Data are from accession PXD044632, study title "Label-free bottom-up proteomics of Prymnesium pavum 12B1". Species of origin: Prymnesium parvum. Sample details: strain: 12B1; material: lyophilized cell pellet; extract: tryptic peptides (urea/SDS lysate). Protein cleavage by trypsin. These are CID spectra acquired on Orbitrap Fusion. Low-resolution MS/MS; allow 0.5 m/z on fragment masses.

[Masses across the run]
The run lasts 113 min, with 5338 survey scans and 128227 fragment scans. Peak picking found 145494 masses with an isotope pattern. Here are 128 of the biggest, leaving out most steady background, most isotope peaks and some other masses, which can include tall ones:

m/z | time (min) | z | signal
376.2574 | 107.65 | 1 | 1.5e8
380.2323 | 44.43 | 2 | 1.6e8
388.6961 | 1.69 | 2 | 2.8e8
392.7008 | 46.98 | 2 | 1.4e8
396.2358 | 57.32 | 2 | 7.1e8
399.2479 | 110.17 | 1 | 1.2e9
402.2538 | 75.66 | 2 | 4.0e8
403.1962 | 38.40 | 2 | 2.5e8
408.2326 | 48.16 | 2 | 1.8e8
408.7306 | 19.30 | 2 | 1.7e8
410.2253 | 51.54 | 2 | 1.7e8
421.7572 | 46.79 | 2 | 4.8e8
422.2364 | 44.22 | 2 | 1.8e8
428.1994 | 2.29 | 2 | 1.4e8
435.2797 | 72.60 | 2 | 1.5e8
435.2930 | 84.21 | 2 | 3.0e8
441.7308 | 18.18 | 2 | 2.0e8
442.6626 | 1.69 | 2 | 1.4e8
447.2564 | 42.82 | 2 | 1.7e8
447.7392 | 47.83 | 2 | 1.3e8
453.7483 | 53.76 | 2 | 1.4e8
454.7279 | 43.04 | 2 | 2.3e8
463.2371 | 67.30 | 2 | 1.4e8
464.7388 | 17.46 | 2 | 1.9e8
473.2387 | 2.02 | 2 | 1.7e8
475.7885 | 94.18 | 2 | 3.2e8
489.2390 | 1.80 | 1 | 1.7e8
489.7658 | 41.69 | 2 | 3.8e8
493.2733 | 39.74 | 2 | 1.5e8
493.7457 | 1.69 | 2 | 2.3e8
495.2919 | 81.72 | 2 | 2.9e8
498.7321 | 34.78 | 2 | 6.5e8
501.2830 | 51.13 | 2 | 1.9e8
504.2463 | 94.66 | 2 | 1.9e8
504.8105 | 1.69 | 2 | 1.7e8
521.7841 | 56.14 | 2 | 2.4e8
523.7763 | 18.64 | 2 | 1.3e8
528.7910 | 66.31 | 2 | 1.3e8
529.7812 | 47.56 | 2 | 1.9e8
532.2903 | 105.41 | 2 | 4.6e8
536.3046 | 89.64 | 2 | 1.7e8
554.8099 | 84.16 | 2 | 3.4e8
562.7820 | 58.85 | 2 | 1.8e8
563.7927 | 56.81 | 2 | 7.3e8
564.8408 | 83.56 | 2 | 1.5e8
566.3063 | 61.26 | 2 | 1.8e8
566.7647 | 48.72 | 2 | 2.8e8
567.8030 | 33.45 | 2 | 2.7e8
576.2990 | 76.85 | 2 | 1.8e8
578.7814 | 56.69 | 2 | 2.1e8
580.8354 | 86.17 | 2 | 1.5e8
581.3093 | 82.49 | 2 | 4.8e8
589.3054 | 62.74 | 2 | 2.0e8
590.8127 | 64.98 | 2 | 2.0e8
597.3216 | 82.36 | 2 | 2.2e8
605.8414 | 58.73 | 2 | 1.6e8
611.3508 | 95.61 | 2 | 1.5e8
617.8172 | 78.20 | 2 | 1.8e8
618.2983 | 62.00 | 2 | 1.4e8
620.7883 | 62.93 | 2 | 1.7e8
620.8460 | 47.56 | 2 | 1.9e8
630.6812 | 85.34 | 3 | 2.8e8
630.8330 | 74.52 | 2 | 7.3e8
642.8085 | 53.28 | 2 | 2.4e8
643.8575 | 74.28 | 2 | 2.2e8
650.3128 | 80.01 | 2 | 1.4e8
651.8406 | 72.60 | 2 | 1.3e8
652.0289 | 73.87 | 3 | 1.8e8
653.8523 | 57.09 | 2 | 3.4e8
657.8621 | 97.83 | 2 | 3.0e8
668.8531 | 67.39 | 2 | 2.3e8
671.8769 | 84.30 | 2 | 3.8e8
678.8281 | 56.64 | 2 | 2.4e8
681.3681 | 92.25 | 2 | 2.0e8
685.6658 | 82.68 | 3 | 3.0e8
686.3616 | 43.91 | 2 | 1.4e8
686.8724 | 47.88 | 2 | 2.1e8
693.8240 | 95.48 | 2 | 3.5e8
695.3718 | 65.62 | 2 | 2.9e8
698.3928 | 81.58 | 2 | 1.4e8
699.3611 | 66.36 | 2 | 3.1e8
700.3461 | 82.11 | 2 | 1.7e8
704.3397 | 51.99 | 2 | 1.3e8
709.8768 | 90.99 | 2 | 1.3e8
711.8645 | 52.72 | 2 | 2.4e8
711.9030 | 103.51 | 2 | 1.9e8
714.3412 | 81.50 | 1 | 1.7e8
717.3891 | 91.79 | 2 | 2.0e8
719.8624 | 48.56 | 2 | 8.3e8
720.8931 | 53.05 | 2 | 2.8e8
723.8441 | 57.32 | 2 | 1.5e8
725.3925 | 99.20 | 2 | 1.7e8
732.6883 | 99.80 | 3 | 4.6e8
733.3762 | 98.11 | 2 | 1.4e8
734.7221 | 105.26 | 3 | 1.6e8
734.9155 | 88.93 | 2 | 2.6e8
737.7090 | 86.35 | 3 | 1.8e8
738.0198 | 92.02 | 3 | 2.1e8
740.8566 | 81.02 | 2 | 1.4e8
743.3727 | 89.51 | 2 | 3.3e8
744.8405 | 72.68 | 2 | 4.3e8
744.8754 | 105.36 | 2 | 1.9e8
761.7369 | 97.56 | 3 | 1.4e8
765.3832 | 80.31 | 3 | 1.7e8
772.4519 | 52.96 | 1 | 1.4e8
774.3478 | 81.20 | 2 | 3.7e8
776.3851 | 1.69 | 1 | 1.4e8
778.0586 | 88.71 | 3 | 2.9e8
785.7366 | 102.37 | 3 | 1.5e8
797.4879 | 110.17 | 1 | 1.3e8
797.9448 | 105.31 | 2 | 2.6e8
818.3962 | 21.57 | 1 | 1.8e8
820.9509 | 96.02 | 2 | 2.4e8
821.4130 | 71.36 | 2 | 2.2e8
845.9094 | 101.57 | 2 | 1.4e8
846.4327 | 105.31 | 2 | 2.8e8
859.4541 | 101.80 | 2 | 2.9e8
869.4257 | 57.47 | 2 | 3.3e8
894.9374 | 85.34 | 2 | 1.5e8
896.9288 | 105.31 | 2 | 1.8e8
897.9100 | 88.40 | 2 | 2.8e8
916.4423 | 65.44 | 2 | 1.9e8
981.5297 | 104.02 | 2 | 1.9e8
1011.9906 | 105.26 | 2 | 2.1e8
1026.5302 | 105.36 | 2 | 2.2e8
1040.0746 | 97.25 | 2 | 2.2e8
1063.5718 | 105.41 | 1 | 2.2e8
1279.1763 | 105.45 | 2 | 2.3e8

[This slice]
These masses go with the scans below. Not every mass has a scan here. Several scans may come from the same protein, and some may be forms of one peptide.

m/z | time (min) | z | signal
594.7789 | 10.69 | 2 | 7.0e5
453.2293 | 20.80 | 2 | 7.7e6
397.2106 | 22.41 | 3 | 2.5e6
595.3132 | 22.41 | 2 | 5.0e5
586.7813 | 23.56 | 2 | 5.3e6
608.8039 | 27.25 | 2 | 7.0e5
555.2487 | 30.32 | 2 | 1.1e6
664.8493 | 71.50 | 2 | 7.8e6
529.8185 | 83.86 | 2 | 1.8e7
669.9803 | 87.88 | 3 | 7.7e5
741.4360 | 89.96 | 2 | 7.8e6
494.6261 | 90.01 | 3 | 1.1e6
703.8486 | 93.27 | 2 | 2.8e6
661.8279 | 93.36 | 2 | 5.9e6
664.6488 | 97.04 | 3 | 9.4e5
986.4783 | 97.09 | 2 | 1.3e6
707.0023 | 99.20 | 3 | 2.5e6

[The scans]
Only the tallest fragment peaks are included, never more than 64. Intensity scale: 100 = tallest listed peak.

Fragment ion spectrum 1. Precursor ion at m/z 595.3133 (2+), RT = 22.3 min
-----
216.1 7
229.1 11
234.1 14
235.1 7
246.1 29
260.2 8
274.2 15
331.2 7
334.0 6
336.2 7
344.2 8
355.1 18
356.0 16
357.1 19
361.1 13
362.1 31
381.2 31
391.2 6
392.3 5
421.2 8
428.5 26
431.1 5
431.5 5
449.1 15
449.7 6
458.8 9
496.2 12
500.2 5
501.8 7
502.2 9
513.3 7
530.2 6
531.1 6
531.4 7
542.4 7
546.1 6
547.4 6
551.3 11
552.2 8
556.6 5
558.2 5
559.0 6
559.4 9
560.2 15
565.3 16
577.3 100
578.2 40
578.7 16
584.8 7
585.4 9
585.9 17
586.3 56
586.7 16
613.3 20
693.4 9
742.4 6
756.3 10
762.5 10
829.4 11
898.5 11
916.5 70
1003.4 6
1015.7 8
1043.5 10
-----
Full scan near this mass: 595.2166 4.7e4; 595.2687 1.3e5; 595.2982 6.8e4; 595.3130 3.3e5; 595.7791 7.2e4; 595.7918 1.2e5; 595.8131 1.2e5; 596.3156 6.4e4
Peptide: C[+57.0215]LSSEGKPALK (0.99)
Source protein: Nitrate reductase (AB1Y20_022761, A0AB34JHZ0)
Peak assignments: 577.3 (b(5)); 916.5 (y(9)); 586.3 (precursor-H2O^2); 578.2 (b(5) isotope); 246.1 (a(2)); 428.5 (y(4)); 613.3 (y(6)); 274.2 (b(2)); 361.1 (b(3)); 898.5 (y(9)-H2O); 829.4 (y(8)); 1043.5 (b(10)); 762.5 (b(7)); 458.8 (y(9)^2); 559.4 (b(5)-H2O); 260.2 (y(2)); 331.2 (y(3)); 742.4 (y(7)); 556.6 (y(5))

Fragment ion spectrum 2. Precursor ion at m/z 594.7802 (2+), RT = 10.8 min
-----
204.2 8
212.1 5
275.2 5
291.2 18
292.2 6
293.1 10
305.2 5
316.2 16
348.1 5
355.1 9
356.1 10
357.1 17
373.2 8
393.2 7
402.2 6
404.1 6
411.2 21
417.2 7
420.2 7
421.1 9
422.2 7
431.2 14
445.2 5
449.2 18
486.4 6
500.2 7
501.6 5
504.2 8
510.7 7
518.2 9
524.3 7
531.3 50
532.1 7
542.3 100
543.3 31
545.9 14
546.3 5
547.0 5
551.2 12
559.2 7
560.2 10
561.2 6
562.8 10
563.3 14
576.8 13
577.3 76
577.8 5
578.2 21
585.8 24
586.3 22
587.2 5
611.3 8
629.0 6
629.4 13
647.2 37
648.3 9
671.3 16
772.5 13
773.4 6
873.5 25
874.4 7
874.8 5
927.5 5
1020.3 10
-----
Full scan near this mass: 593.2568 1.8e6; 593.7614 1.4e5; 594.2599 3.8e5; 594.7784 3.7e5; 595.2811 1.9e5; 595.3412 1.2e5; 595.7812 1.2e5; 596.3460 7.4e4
Peptide: PAM[+15.9949]TTEPPNSK (0.99)
Source protein: Nitrate reductase (AB1Y20_022761, A0AB34JHZ0)
Peak assignments: 542.3 (y(5)); 647.2 (b(6)); 543.3 (y(5) isotope); 873.5 (y(8)); 585.8 (precursor-H2O^2); 316.2 (b(3)); 671.3 (y(6)); 772.5 (y(7)); 629.4 (b(6)-H2O); 1020.3 (y(9)); 518.2 (b(5)); 648.3 (b(6) isotope); 874.4 (y(8) isotope); 524.3 (y(5)-H2O); 417.2 (b(4)); 500.2 (b(5)-H2O); 773.4 (y(7) isotope); 445.2 (y(4)); 348.1 (y(3)); 546.3 (y(10)^2)

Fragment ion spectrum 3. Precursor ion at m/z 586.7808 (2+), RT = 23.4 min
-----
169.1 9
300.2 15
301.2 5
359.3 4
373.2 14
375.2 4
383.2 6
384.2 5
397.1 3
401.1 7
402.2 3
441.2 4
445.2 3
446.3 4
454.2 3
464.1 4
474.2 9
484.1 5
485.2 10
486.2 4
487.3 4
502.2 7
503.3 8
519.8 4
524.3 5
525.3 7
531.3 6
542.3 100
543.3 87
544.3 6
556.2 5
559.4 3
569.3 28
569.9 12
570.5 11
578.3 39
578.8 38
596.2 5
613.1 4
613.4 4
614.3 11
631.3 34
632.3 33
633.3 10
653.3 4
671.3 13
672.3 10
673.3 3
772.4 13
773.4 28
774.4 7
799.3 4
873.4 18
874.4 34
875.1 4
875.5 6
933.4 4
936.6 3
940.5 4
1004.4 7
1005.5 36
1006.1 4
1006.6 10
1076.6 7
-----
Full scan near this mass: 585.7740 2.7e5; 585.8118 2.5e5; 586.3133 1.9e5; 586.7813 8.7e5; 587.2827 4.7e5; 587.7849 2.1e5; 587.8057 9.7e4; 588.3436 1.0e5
Against scan 2, the neutral mass is about 16.00 Da lighter. Shared peaks include scan 2's y(4), y(5), y(6), y(7) and y(8). Shifted by that mass: that scan's b(3) to 300.2, b(4) to 401.1, b(5) to 502.2, b(6) to 631.3, y(9) to 1004.4.
Peptide: PAMTTEPPNSK (0.99)
Source protein: Nitrate reductase (AB1Y20_022761, A0AB34JHZ0)
Peak assignments: 542.3 (y(5)); 578.3 (precursor-H2O^2); 631.3 (b(6)); 873.4 (y(8)); 300.2 (b(3)); 373.2 (a(4)); 671.3 (y(6)); 772.4 (y(7)); 614.3 (b(6)-NH3); 485.2 (b(5)-NH3); 169.1 (b(2)); 401.1 (b(4)); 1004.4 (y(9)); 502.2 (b(5)); 525.3 (y(5)-NH3); 383.2 (b(4)-H2O); 484.1 (b(5)-H2O); 524.3 (y(5)-H2O); 613.4 (b(6)-H2O); 653.3 (y(6)-H2O); 486.2 (b(5)-NH3 isotope); 445.2 (y(4))

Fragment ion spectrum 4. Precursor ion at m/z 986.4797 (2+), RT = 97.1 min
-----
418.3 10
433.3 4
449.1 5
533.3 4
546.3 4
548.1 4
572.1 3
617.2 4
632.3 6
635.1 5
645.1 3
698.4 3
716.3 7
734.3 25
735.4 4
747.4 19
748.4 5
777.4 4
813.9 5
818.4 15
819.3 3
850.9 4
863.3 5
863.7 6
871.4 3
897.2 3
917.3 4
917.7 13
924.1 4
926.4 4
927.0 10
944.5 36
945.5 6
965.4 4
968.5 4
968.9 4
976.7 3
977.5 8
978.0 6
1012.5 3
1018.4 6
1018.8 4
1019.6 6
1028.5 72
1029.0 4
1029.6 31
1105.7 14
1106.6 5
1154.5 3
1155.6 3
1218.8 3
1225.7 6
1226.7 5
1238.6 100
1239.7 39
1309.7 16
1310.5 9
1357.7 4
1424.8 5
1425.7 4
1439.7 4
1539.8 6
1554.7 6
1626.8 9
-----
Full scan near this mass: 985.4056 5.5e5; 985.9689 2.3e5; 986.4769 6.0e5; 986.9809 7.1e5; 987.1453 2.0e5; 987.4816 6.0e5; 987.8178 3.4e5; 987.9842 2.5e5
Peptide: VFVSDDAPLPLADVDGEGR (0.99)
Source protein: Cytochrome b5 heme-binding domain-containing protein (AB1Y20_008727, A0AB34ISA8)
Peak assignments: 1238.6 (y(12)); 1028.5 (y(10)); 1239.7 (y(12) isotope); 944.5 (b(9)); 734.3 (b(7)); 747.4 (y(7)); 1309.7 (y(13)); 818.4 (y(8)); 418.3 (y(4)); 1626.8 (y(16)); 977.5 (precursor-H2O^2); 716.3 (b(7)-H2O); 1554.7 (b(15)); 945.5 (b(9) isotope); 1225.7 (b(12)); 1539.8 (y(15)); 632.3 (y(6)); 813.9 (y(16)^2); 1226.7 (b(12) isotope); 1424.8 (y(14)); 748.4 (y(7) isotope); 926.4 (b(9)-H2O); 1439.7 (b(14)); 433.3 (b(4)); 735.4 (b(7) isotope); 1425.7 (y(14) isotope); 533.3 (y(5)); 819.3 (y(8) isotope); 1154.5 (b(11))

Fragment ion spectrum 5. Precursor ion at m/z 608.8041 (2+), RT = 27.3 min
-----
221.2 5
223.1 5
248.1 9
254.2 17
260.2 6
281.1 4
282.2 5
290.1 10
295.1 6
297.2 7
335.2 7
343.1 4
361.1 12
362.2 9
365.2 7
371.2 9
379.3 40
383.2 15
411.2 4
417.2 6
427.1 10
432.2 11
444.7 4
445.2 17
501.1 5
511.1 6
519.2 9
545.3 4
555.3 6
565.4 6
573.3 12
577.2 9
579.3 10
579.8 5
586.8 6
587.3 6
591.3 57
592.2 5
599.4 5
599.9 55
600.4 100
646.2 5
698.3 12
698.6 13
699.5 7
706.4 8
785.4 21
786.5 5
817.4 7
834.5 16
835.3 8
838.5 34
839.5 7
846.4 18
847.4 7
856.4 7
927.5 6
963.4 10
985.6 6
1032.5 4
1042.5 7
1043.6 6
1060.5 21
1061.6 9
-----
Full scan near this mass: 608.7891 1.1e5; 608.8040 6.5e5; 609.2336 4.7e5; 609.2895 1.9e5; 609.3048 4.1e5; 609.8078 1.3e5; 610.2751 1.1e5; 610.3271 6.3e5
Peptide: RPEQPTEFGR (0.99)
Source protein: Nitrate reductase (AB1Y20_022761, A0AB34JHZ0)
Peak assignments: 591.3 (b(5)-NH3 or y(5)-H2O); 599.9 (precursor-H2O^2); 379.3 (y(3)); 838.5 (b(7)); 1060.5 (y(9)); 254.2 (b(2)); 834.5 (y(7)); 383.2 (b(3)); 361.1 (y(3)-H2O); 963.4 (y(8)); 1061.6 (y(9) isotope); 835.3 (y(7) isotope); 706.4 (y(6)); 817.4 (y(7)-NH3); 839.5 (b(7) isotope); 365.2 (b(3)-H2O); 511.1 (b(4)); 985.6 (b(8))

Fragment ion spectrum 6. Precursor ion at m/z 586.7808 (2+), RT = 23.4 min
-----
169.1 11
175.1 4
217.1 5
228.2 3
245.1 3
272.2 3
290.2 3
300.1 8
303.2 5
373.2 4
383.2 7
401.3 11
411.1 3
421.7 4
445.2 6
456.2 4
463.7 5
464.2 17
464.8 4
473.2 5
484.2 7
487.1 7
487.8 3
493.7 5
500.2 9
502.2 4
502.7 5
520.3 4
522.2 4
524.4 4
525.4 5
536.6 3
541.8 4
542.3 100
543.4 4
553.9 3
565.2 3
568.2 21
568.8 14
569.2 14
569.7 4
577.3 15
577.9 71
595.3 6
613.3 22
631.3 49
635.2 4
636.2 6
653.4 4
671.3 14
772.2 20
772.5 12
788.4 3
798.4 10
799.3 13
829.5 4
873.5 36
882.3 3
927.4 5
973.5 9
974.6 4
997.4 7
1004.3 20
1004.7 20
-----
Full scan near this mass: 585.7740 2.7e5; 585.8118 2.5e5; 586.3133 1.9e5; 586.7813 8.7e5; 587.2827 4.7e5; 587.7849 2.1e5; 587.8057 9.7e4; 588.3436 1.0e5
Same precursor as scan 3 and at about the same time. Recurring here: that scan's b(5), b(6), y(4), y(5), y(6), y(7), y(8) and y(9).
Peptide: PAMTTEPPNSK (0.99)
Source protein: Nitrate reductase (AB1Y20_022761, A0AB34JHZ0)
Peak assignments: 542.3 (y(5)); 577.9 (precursor-H2O^2); 631.3 (b(6)); 873.5 (y(8)); 613.3 (b(6)-H2O); 1004.7 (y(9)); 772.2 (y(7)); 671.3 (y(6)); 169.1 (b(2)); 401.3 (b(4)); 300.1 (b(3)); 383.2 (b(4)-H2O); 484.2 (b(5)-H2O); 445.2 (y(4)); 217.1 (y(2)-NH3); 543.4 (y(5) isotope); 373.2 (a(4)); 502.2 (b(5)); 524.4 (y(5)-H2O); 653.4 (y(6)-H2O); 272.2 (a(3))

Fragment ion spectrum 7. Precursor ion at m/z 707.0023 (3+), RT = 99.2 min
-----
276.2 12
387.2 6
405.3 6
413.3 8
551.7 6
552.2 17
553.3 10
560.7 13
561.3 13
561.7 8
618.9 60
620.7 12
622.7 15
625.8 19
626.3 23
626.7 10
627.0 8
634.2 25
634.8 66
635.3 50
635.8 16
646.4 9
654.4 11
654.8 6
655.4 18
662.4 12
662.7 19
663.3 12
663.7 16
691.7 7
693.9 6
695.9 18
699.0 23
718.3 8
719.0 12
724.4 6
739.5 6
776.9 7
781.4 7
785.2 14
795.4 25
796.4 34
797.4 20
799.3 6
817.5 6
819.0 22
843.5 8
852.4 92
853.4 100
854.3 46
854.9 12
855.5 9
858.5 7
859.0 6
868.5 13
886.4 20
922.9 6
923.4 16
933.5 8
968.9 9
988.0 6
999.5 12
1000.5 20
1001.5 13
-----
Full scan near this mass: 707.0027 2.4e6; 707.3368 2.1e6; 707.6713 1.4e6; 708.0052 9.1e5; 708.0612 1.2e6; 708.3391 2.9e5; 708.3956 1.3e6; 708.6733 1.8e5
Peptide: FQHPTLAGPGNFGGWFEEK (0.99)
Source protein: Nitrate reductase (AB1Y20_022761, A0AB34JHZ0)
Peak assignments: 852.4 (y(7) or b(8)); 796.4 (y(15)-H2O^2); 634.2 (y(11)^2 or b(12)^2); 795.4 (y(6) or b(7)); 662.7 (y(12)^2 or b(13)^2); 552.2 (y(4)); 560.7 (b(11)^2); 999.5 (y(8)); 276.2 (y(2) or b(2)); 413.3 (b(3)); 405.3 (y(3)); 387.2 (y(3)-H2O); 724.4 (b(6))

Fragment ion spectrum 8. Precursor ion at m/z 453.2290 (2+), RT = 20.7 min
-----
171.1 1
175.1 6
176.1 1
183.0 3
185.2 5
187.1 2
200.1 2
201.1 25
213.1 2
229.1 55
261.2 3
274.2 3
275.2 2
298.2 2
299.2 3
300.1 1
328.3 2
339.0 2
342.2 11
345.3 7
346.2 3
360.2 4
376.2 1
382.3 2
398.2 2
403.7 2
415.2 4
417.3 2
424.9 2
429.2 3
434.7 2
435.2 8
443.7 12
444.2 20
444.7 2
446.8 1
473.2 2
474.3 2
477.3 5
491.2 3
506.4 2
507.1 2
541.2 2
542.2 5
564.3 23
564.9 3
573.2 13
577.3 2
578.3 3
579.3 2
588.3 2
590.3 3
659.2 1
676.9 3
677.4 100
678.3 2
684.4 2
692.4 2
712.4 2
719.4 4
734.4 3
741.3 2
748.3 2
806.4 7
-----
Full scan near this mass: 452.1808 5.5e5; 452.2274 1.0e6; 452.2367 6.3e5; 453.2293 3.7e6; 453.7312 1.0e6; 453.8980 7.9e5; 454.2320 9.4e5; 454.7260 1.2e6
Peptide: VELSTDGGK (0.99)
Source protein: Nitrate reductase (AB1Y20_022761, A0AB34JHZ0)
Peak assignments: 677.4 (y(7)); 229.1 (b(2)); 201.1 (a(2)); 564.3 (y(6)); 444.2 (precursor-H2O^2); 342.2 (b(3)); 806.4 (y(8)); 477.3 (y(5)); 429.2 (b(4)); 261.2 (y(3)); 187.1 (y(2)-NH3); 678.3 (y(7) isotope)

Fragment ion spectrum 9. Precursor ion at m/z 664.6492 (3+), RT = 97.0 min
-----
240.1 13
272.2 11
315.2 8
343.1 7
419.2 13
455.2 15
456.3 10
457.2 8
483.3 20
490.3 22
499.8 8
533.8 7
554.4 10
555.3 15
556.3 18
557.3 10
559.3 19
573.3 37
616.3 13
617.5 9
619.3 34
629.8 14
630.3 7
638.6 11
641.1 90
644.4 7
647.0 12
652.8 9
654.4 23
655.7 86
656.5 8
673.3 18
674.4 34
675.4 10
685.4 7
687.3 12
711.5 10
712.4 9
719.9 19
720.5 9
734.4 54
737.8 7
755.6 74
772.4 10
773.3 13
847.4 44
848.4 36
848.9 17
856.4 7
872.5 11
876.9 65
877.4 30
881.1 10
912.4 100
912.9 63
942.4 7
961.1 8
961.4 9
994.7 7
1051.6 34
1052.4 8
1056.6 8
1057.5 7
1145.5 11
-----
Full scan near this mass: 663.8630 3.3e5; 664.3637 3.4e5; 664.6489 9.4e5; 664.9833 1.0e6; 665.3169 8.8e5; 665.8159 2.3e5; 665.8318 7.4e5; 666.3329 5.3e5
Peptide: APAGWAYSHGFIDEAMLR (0.99)
Source protein: Nitrate reductase (AB1Y20_022761, A0AB34JHZ0)
Peak assignments: 912.4 (y(16)^2); 641.1 (y(17)^3); 755.6 (y(13)^2); 876.9 (y(15)^2); 734.4 (y(6)); 847.4 (y(7)); 573.3 (b(11)^2); 1051.6 (y(9)); 619.3 (y(5)); 490.3 (y(4)); 483.3 (b(5)); 719.9 (y(12)^2); 455.2 (a(5)); 240.1 (b(3)); 419.2 (y(3)); 687.3 (b(13)^2); 1145.5 (b(11)); 638.6 (y(11)^2); 554.4 (b(6)); 961.4 (y(17)^2); 1052.4 (y(9) isotope); 499.8 (b(10)^2); 994.7 (y(8))

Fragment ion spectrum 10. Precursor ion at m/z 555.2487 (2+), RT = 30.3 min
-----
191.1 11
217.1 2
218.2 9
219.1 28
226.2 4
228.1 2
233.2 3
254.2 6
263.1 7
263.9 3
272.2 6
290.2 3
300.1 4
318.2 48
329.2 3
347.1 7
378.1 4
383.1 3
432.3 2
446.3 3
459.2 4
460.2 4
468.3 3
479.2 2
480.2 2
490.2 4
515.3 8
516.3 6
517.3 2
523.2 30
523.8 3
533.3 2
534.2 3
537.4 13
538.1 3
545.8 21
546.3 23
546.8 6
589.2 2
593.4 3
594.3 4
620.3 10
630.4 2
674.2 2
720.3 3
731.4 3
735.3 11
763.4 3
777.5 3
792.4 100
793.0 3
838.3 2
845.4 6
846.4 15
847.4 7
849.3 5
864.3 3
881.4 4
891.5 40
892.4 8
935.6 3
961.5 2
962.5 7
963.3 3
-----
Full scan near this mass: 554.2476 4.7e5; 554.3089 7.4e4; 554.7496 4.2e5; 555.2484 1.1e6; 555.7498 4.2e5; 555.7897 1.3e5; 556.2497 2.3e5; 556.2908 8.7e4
Peptide: M[+15.9949]AVGDC[+57.0215]IEAK (0.99)
Source protein: Nitrate reductase (AB1Y20_022761, A0AB34JHZ0)
Peak assignments: 792.4 (y(7)); 318.2 (b(3)); 891.5 (y(8)); 219.1 (b(2)); 546.3 (precursor-H2O^2); 735.3 (y(6)); 191.1 (a(2)); 620.3 (y(5)); 218.2 (y(2)); 892.4 (b(8)); 962.5 (y(9)); 490.2 (b(5)); 300.1 (b(3)-H2O); 329.2 (y(3)-H2O); 763.4 (b(7)); 290.2 (a(3)); 446.3 (y(8)^2)

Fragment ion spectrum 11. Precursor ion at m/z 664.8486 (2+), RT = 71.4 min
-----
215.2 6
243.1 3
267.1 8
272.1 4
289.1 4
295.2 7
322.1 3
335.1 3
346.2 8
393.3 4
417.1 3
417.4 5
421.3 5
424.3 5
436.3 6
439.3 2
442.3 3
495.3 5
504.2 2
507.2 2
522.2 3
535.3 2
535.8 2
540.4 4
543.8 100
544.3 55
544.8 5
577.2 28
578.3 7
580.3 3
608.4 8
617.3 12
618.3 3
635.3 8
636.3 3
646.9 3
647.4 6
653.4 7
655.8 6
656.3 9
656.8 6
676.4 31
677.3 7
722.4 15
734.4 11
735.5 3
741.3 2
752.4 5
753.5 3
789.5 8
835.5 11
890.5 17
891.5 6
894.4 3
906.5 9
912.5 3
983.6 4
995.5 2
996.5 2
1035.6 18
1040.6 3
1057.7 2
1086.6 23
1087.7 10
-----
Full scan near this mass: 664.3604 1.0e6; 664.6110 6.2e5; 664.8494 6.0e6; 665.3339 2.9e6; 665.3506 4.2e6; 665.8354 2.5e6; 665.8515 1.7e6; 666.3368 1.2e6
Peptide: EIPVTLVC[+57.0215]AGNR (0.99)
Source protein: Nitrate reductase (AB1Y20_022761, A0AB34JHZ0)
Peak assignments: 543.8 (y(10)^2); 676.4 (y(6)); 577.2 (y(5)); 1086.6 (y(10)); 890.5 (y(8)); 734.4 (b(7)-H2O); 1087.7 (y(10) isotope); 789.5 (y(7)); 635.3 (b(6)-H2O); 346.2 (y(3)); 578.3 (y(5) isotope); 653.4 (b(6)); 677.3 (y(6) isotope); 891.5 (y(8) isotope); 655.8 (precursor-H2O^2); 215.2 (a(2)); 752.4 (b(7)); 421.3 (b(4)-H2O); 495.3 (y(9)^2); 540.4 (b(5)); 272.1 (y(2)-NH3); 983.6 (b(9)); 289.1 (y(2)); 243.1 (b(2)); 735.5 (b(7)-H2O isotope); 753.5 (b(7) isotope); 522.2 (b(5)-H2O); 894.4 (b(8)-H2O); 1040.6 (b(10)); 912.5 (b(8)); 636.3 (b(6)-H2O isotope); 439.3 (b(4))

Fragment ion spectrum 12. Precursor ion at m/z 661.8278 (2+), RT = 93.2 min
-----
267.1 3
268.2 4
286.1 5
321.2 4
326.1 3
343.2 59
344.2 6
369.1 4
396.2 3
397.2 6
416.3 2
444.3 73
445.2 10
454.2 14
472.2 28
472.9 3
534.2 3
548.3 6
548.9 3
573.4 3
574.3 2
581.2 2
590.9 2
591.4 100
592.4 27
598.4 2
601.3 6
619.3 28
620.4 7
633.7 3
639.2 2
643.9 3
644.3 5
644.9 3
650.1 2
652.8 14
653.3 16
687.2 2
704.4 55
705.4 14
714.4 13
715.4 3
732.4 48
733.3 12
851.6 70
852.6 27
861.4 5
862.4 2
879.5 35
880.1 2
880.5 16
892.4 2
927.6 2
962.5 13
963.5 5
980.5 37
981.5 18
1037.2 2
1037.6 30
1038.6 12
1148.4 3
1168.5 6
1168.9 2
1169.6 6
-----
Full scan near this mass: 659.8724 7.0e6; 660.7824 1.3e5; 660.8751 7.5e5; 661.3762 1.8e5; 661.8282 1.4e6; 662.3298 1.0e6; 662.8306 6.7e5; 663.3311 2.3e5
Peptide: GPMGEFIFTPAR (0.99)
Source protein: Nitrate reductase (AB1Y20_022761, A0AB34JHZ0)
Peak assignments: 591.4 (y(5)); 444.3 (y(4)); 851.6 (y(7)); 343.2 (b(4) or y(3)); 704.4 (y(6)); 732.4 (b(7)); 980.5 (y(8) or b(9)); 879.5 (b(8)); 1037.6 (y(9)); 619.3 (b(6)); 472.2 (b(5)); 592.4 (y(5) isotope); 852.6 (y(7) isotope); 652.8 (precursor-H2O^2); 454.2 (b(5)-H2O); 705.4 (y(6) isotope); 962.5 (b(9)-H2O or y(8)-H2O); 714.4 (b(7)-H2O); 1038.6 (y(9) isotope); 733.3 (b(7) isotope); 445.2 (y(4) isotope); 620.4 (b(6) isotope); 1168.5 (y(10)); 601.3 (b(6)-H2O); 286.1 (b(3)); 861.4 (b(8)-H2O); 268.2 (b(3)-H2O); 715.4 (b(7)-H2O isotope); 573.4 (y(5)-H2O); 862.4 (b(8)-H2O isotope)

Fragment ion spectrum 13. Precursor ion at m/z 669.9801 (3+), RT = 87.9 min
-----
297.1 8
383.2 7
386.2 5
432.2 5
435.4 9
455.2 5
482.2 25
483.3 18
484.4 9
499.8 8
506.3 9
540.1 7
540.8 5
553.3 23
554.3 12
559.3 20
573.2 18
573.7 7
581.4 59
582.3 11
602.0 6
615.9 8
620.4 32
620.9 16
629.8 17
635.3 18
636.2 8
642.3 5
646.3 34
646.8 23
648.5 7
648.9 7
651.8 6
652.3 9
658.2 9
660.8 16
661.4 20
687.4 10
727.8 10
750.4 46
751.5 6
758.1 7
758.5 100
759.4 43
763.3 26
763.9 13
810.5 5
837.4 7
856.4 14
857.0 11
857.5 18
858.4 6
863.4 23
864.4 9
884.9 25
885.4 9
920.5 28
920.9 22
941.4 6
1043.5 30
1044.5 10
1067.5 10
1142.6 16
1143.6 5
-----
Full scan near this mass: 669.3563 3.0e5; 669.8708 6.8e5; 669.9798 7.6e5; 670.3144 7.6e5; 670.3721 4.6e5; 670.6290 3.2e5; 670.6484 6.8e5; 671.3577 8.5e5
Compared with scan 9, the neutral mass is about 15.99 Da heavier. Shared peaks include that scan's b(10)^2, b(11)^2 and b(13)^2. Shifted by that mass: scan 9's y(3) to 435.4, y(4) to 506.3, y(5) to 635.3, y(6) to 750.4, y(7) to 863.4.
Peptide: APAGWAYSHGFIDEAM[+15.9949]LR (0.99)
Source protein: Nitrate reductase (AB1Y20_022761, A0AB34JHZ0)
Peak assignments: 750.4 (y(6)); 646.3 (y(11)^2); 920.5 (y(16)^2); 763.3 (y(13)^2); 884.9 (y(15)^2); 863.4 (y(7)); 573.2 (b(11)^2); 635.3 (y(5)); 629.8 (b(12)^2); 620.9 (b(12)-H2O^2); 856.4 (y(14)^2); 1067.5 (y(9)); 687.4 (b(13)^2); 727.8 (y(12)^2); 864.4 (y(7) isotope); 435.4 (y(3)); 506.3 (y(4)); 636.2 (y(5) isotope); 297.1 (b(4)); 499.8 (b(10)^2); 941.4 (b(9)); 751.5 (y(6) isotope); 432.2 (y(7)^2); 455.2 (a(5))

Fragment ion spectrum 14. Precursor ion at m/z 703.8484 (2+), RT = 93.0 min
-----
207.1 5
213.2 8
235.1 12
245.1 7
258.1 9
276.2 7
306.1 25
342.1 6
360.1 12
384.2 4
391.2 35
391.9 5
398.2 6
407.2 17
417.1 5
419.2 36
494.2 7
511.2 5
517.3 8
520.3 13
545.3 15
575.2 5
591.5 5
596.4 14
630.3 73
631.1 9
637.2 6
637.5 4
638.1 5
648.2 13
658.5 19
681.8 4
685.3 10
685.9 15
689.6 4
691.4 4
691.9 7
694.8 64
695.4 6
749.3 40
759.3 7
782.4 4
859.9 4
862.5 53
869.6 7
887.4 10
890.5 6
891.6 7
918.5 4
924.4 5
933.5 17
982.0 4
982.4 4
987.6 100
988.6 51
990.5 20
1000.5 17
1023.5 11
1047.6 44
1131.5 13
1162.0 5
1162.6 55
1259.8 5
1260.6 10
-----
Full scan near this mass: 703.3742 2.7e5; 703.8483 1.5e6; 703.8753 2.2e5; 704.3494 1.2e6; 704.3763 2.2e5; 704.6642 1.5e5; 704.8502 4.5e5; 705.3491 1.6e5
Peptide: FPDGGALTQIMEK (0.99)
Source protein: Nitrate reductase (AB1Y20_022761, A0AB34JHZ0)
Peak assignments: 630.3 (y(12)^2 or y(5)-H2O); 694.8 (precursor-H2O^2); 1162.6 (y(11)); 862.5 (y(7)); 1047.6 (y(10)); 749.3 (y(6)); 990.5 (y(9)); 658.5 (b(7)); 407.2 (y(3)); 1000.5 (b(10)); 933.5 (y(8)); 545.3 (b(6)); 1131.5 (b(11)); 648.2 (y(5)); 520.3 (y(4)); 360.1 (b(3)); 887.4 (b(9)); 1260.6 (b(12)); 258.1 (y(2)-H2O); 517.3 (a(6)); 276.2 (y(2)); 245.1 (b(2)); 759.3 (b(8)); 342.1 (b(3)-H2O); 417.1 (b(4)); 1259.8 (y(12)); 982.4 (b(10)-H2O)

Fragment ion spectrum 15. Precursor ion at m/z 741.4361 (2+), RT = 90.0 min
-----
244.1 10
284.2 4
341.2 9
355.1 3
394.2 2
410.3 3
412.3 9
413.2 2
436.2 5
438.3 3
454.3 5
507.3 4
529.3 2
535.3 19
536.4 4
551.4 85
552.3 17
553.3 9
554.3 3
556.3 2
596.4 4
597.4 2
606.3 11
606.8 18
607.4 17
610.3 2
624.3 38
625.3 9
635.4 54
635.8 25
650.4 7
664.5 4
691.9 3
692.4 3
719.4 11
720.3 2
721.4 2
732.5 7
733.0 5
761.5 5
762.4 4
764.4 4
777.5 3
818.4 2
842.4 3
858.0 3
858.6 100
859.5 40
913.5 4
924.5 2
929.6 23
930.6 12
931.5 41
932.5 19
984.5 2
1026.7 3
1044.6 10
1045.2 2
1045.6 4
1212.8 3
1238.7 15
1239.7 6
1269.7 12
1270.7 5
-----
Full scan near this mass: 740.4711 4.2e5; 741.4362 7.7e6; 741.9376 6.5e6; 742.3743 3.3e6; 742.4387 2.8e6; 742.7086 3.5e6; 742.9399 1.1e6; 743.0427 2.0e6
Peptide: VLGPADAPPLPPLPK (0.99)
Source protein: Nitrate reductase (AB1Y20_022761, A0AB34JHZ0)
Peak assignments: 858.6 (y(8)); 551.4 (y(5)); 635.4 (y(13)^2); 931.5 (b(10)); 859.5 (y(8) isotope); 624.3 (b(7)); 929.6 (y(9)); 932.5 (b(10) isotope); 535.3 (b(6)-H2O); 606.8 (y(12)^2); 552.3 (y(5) isotope); 1238.7 (b(13)); 1269.7 (y(13)); 930.6 (y(9) isotope); 606.3 (b(7)-H2O); 1044.6 (y(10)); 244.1 (y(2)); 625.3 (b(7) isotope); 553.3 (b(6)); 732.5 (precursor-H2O^2); 1239.7 (b(13) isotope); 454.3 (y(4)); 1270.7 (y(13) isotope); 761.5 (y(7)); 436.2 (y(4)-H2O); 596.4 (a(7)); 913.5 (b(10)-H2O); 664.5 (y(6)); 536.4 (b(6)-H2O isotope); 554.3 (b(6) isotope); 691.9 (y(14)^2); 1212.8 (y(12)); 438.3 (b(5)); 1026.7 (y(10)-H2O); 410.3 (a(5)); 818.4 (b(9)); 721.4 (b(8))

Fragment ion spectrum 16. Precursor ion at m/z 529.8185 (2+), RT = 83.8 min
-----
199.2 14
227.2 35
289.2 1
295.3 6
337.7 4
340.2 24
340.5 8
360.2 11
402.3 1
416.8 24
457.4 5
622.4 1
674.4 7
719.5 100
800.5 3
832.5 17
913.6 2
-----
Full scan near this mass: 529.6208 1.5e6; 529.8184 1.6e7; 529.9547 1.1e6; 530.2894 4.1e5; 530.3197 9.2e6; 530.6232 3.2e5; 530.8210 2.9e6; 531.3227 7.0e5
Peptide: LIIPGYIGGR (0.99)
Source protein: Nitrate reductase (AB1Y20_022761, A0AB34JHZ0)
Peak assignments: 719.5 (y(7)); 227.2 (b(2)); 416.8 (y(8)^2); 340.2 (b(3)); 832.5 (y(8)); 199.2 (a(2)); 360.2 (y(7)^2); 622.4 (y(6)); 289.2 (y(3)); 402.3 (y(4))

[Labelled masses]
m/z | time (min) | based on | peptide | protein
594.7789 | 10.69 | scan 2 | PAM[+15.9949]TTEPPNSK | Nitrate reductase (A0AB34JHZ0)
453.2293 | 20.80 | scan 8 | VELSTDGGK | Nitrate reductase (A0AB34JHZ0)
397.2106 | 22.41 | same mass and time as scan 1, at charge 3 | C[+57.0215]LSSEGKPALK | Nitrate reductase (A0AB34JHZ0)
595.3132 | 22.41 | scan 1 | C[+57.0215]LSSEGKPALK | Nitrate reductase (A0AB34JHZ0)
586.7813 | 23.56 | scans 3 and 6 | PAMTTEPPNSK | Nitrate reductase (A0AB34JHZ0)
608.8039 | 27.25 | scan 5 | RPEQPTEFGR | Nitrate reductase (A0AB34JHZ0)
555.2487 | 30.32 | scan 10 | M[+15.9949]AVGDC[+57.0215]IEAK | Nitrate reductase (A0AB34JHZ0)
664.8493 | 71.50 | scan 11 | EIPVTLVC[+57.0215]AGNR | Nitrate reductase (A0AB34JHZ0)
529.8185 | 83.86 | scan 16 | LIIPGYIGGR | Nitrate reductase (A0AB34JHZ0)
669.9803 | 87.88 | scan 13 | APAGWAYSHGFIDEAM[+15.9949]LR | Nitrate reductase (A0AB34JHZ0)
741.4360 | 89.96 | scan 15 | VLGPADAPPLPPLPK | Nitrate reductase (A0AB34JHZ0)
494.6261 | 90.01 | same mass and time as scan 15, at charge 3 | VLGPADAPPLPPLPK | Nitrate reductase (A0AB34JHZ0)
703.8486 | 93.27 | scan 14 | FPDGGALTQIMEK | Nitrate reductase (A0AB34JHZ0)
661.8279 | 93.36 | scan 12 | GPMGEFIFTPAR | Nitrate reductase (A0AB34JHZ0)
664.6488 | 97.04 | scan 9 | APAGWAYSHGFIDEAMLR | Nitrate reductase (A0AB34JHZ0)
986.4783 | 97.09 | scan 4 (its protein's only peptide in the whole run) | VFVSDDAPLPLADVDGEGR | Cytochrome b5 heme-binding domain-containing protein (A0AB34ISA8) (rests on one peptide)
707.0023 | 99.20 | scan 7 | FQHPTLAGPGNFGGWFEEK | Nitrate reductase (A0AB34JHZ0)

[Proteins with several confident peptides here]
- Scans 1, 2, 3, 5, 6, 7, 8, 9, 10, 11, 12, 13, 14, 15 and 16: 12 peptides of Nitrate reductase (AB1Y20_022761, A0AB34JHZ0). These scans cover residues 37-47, 143-154, 253-262, 355-363, 372-381, 441-485, 672-706 and 789-806 of its 848 residues.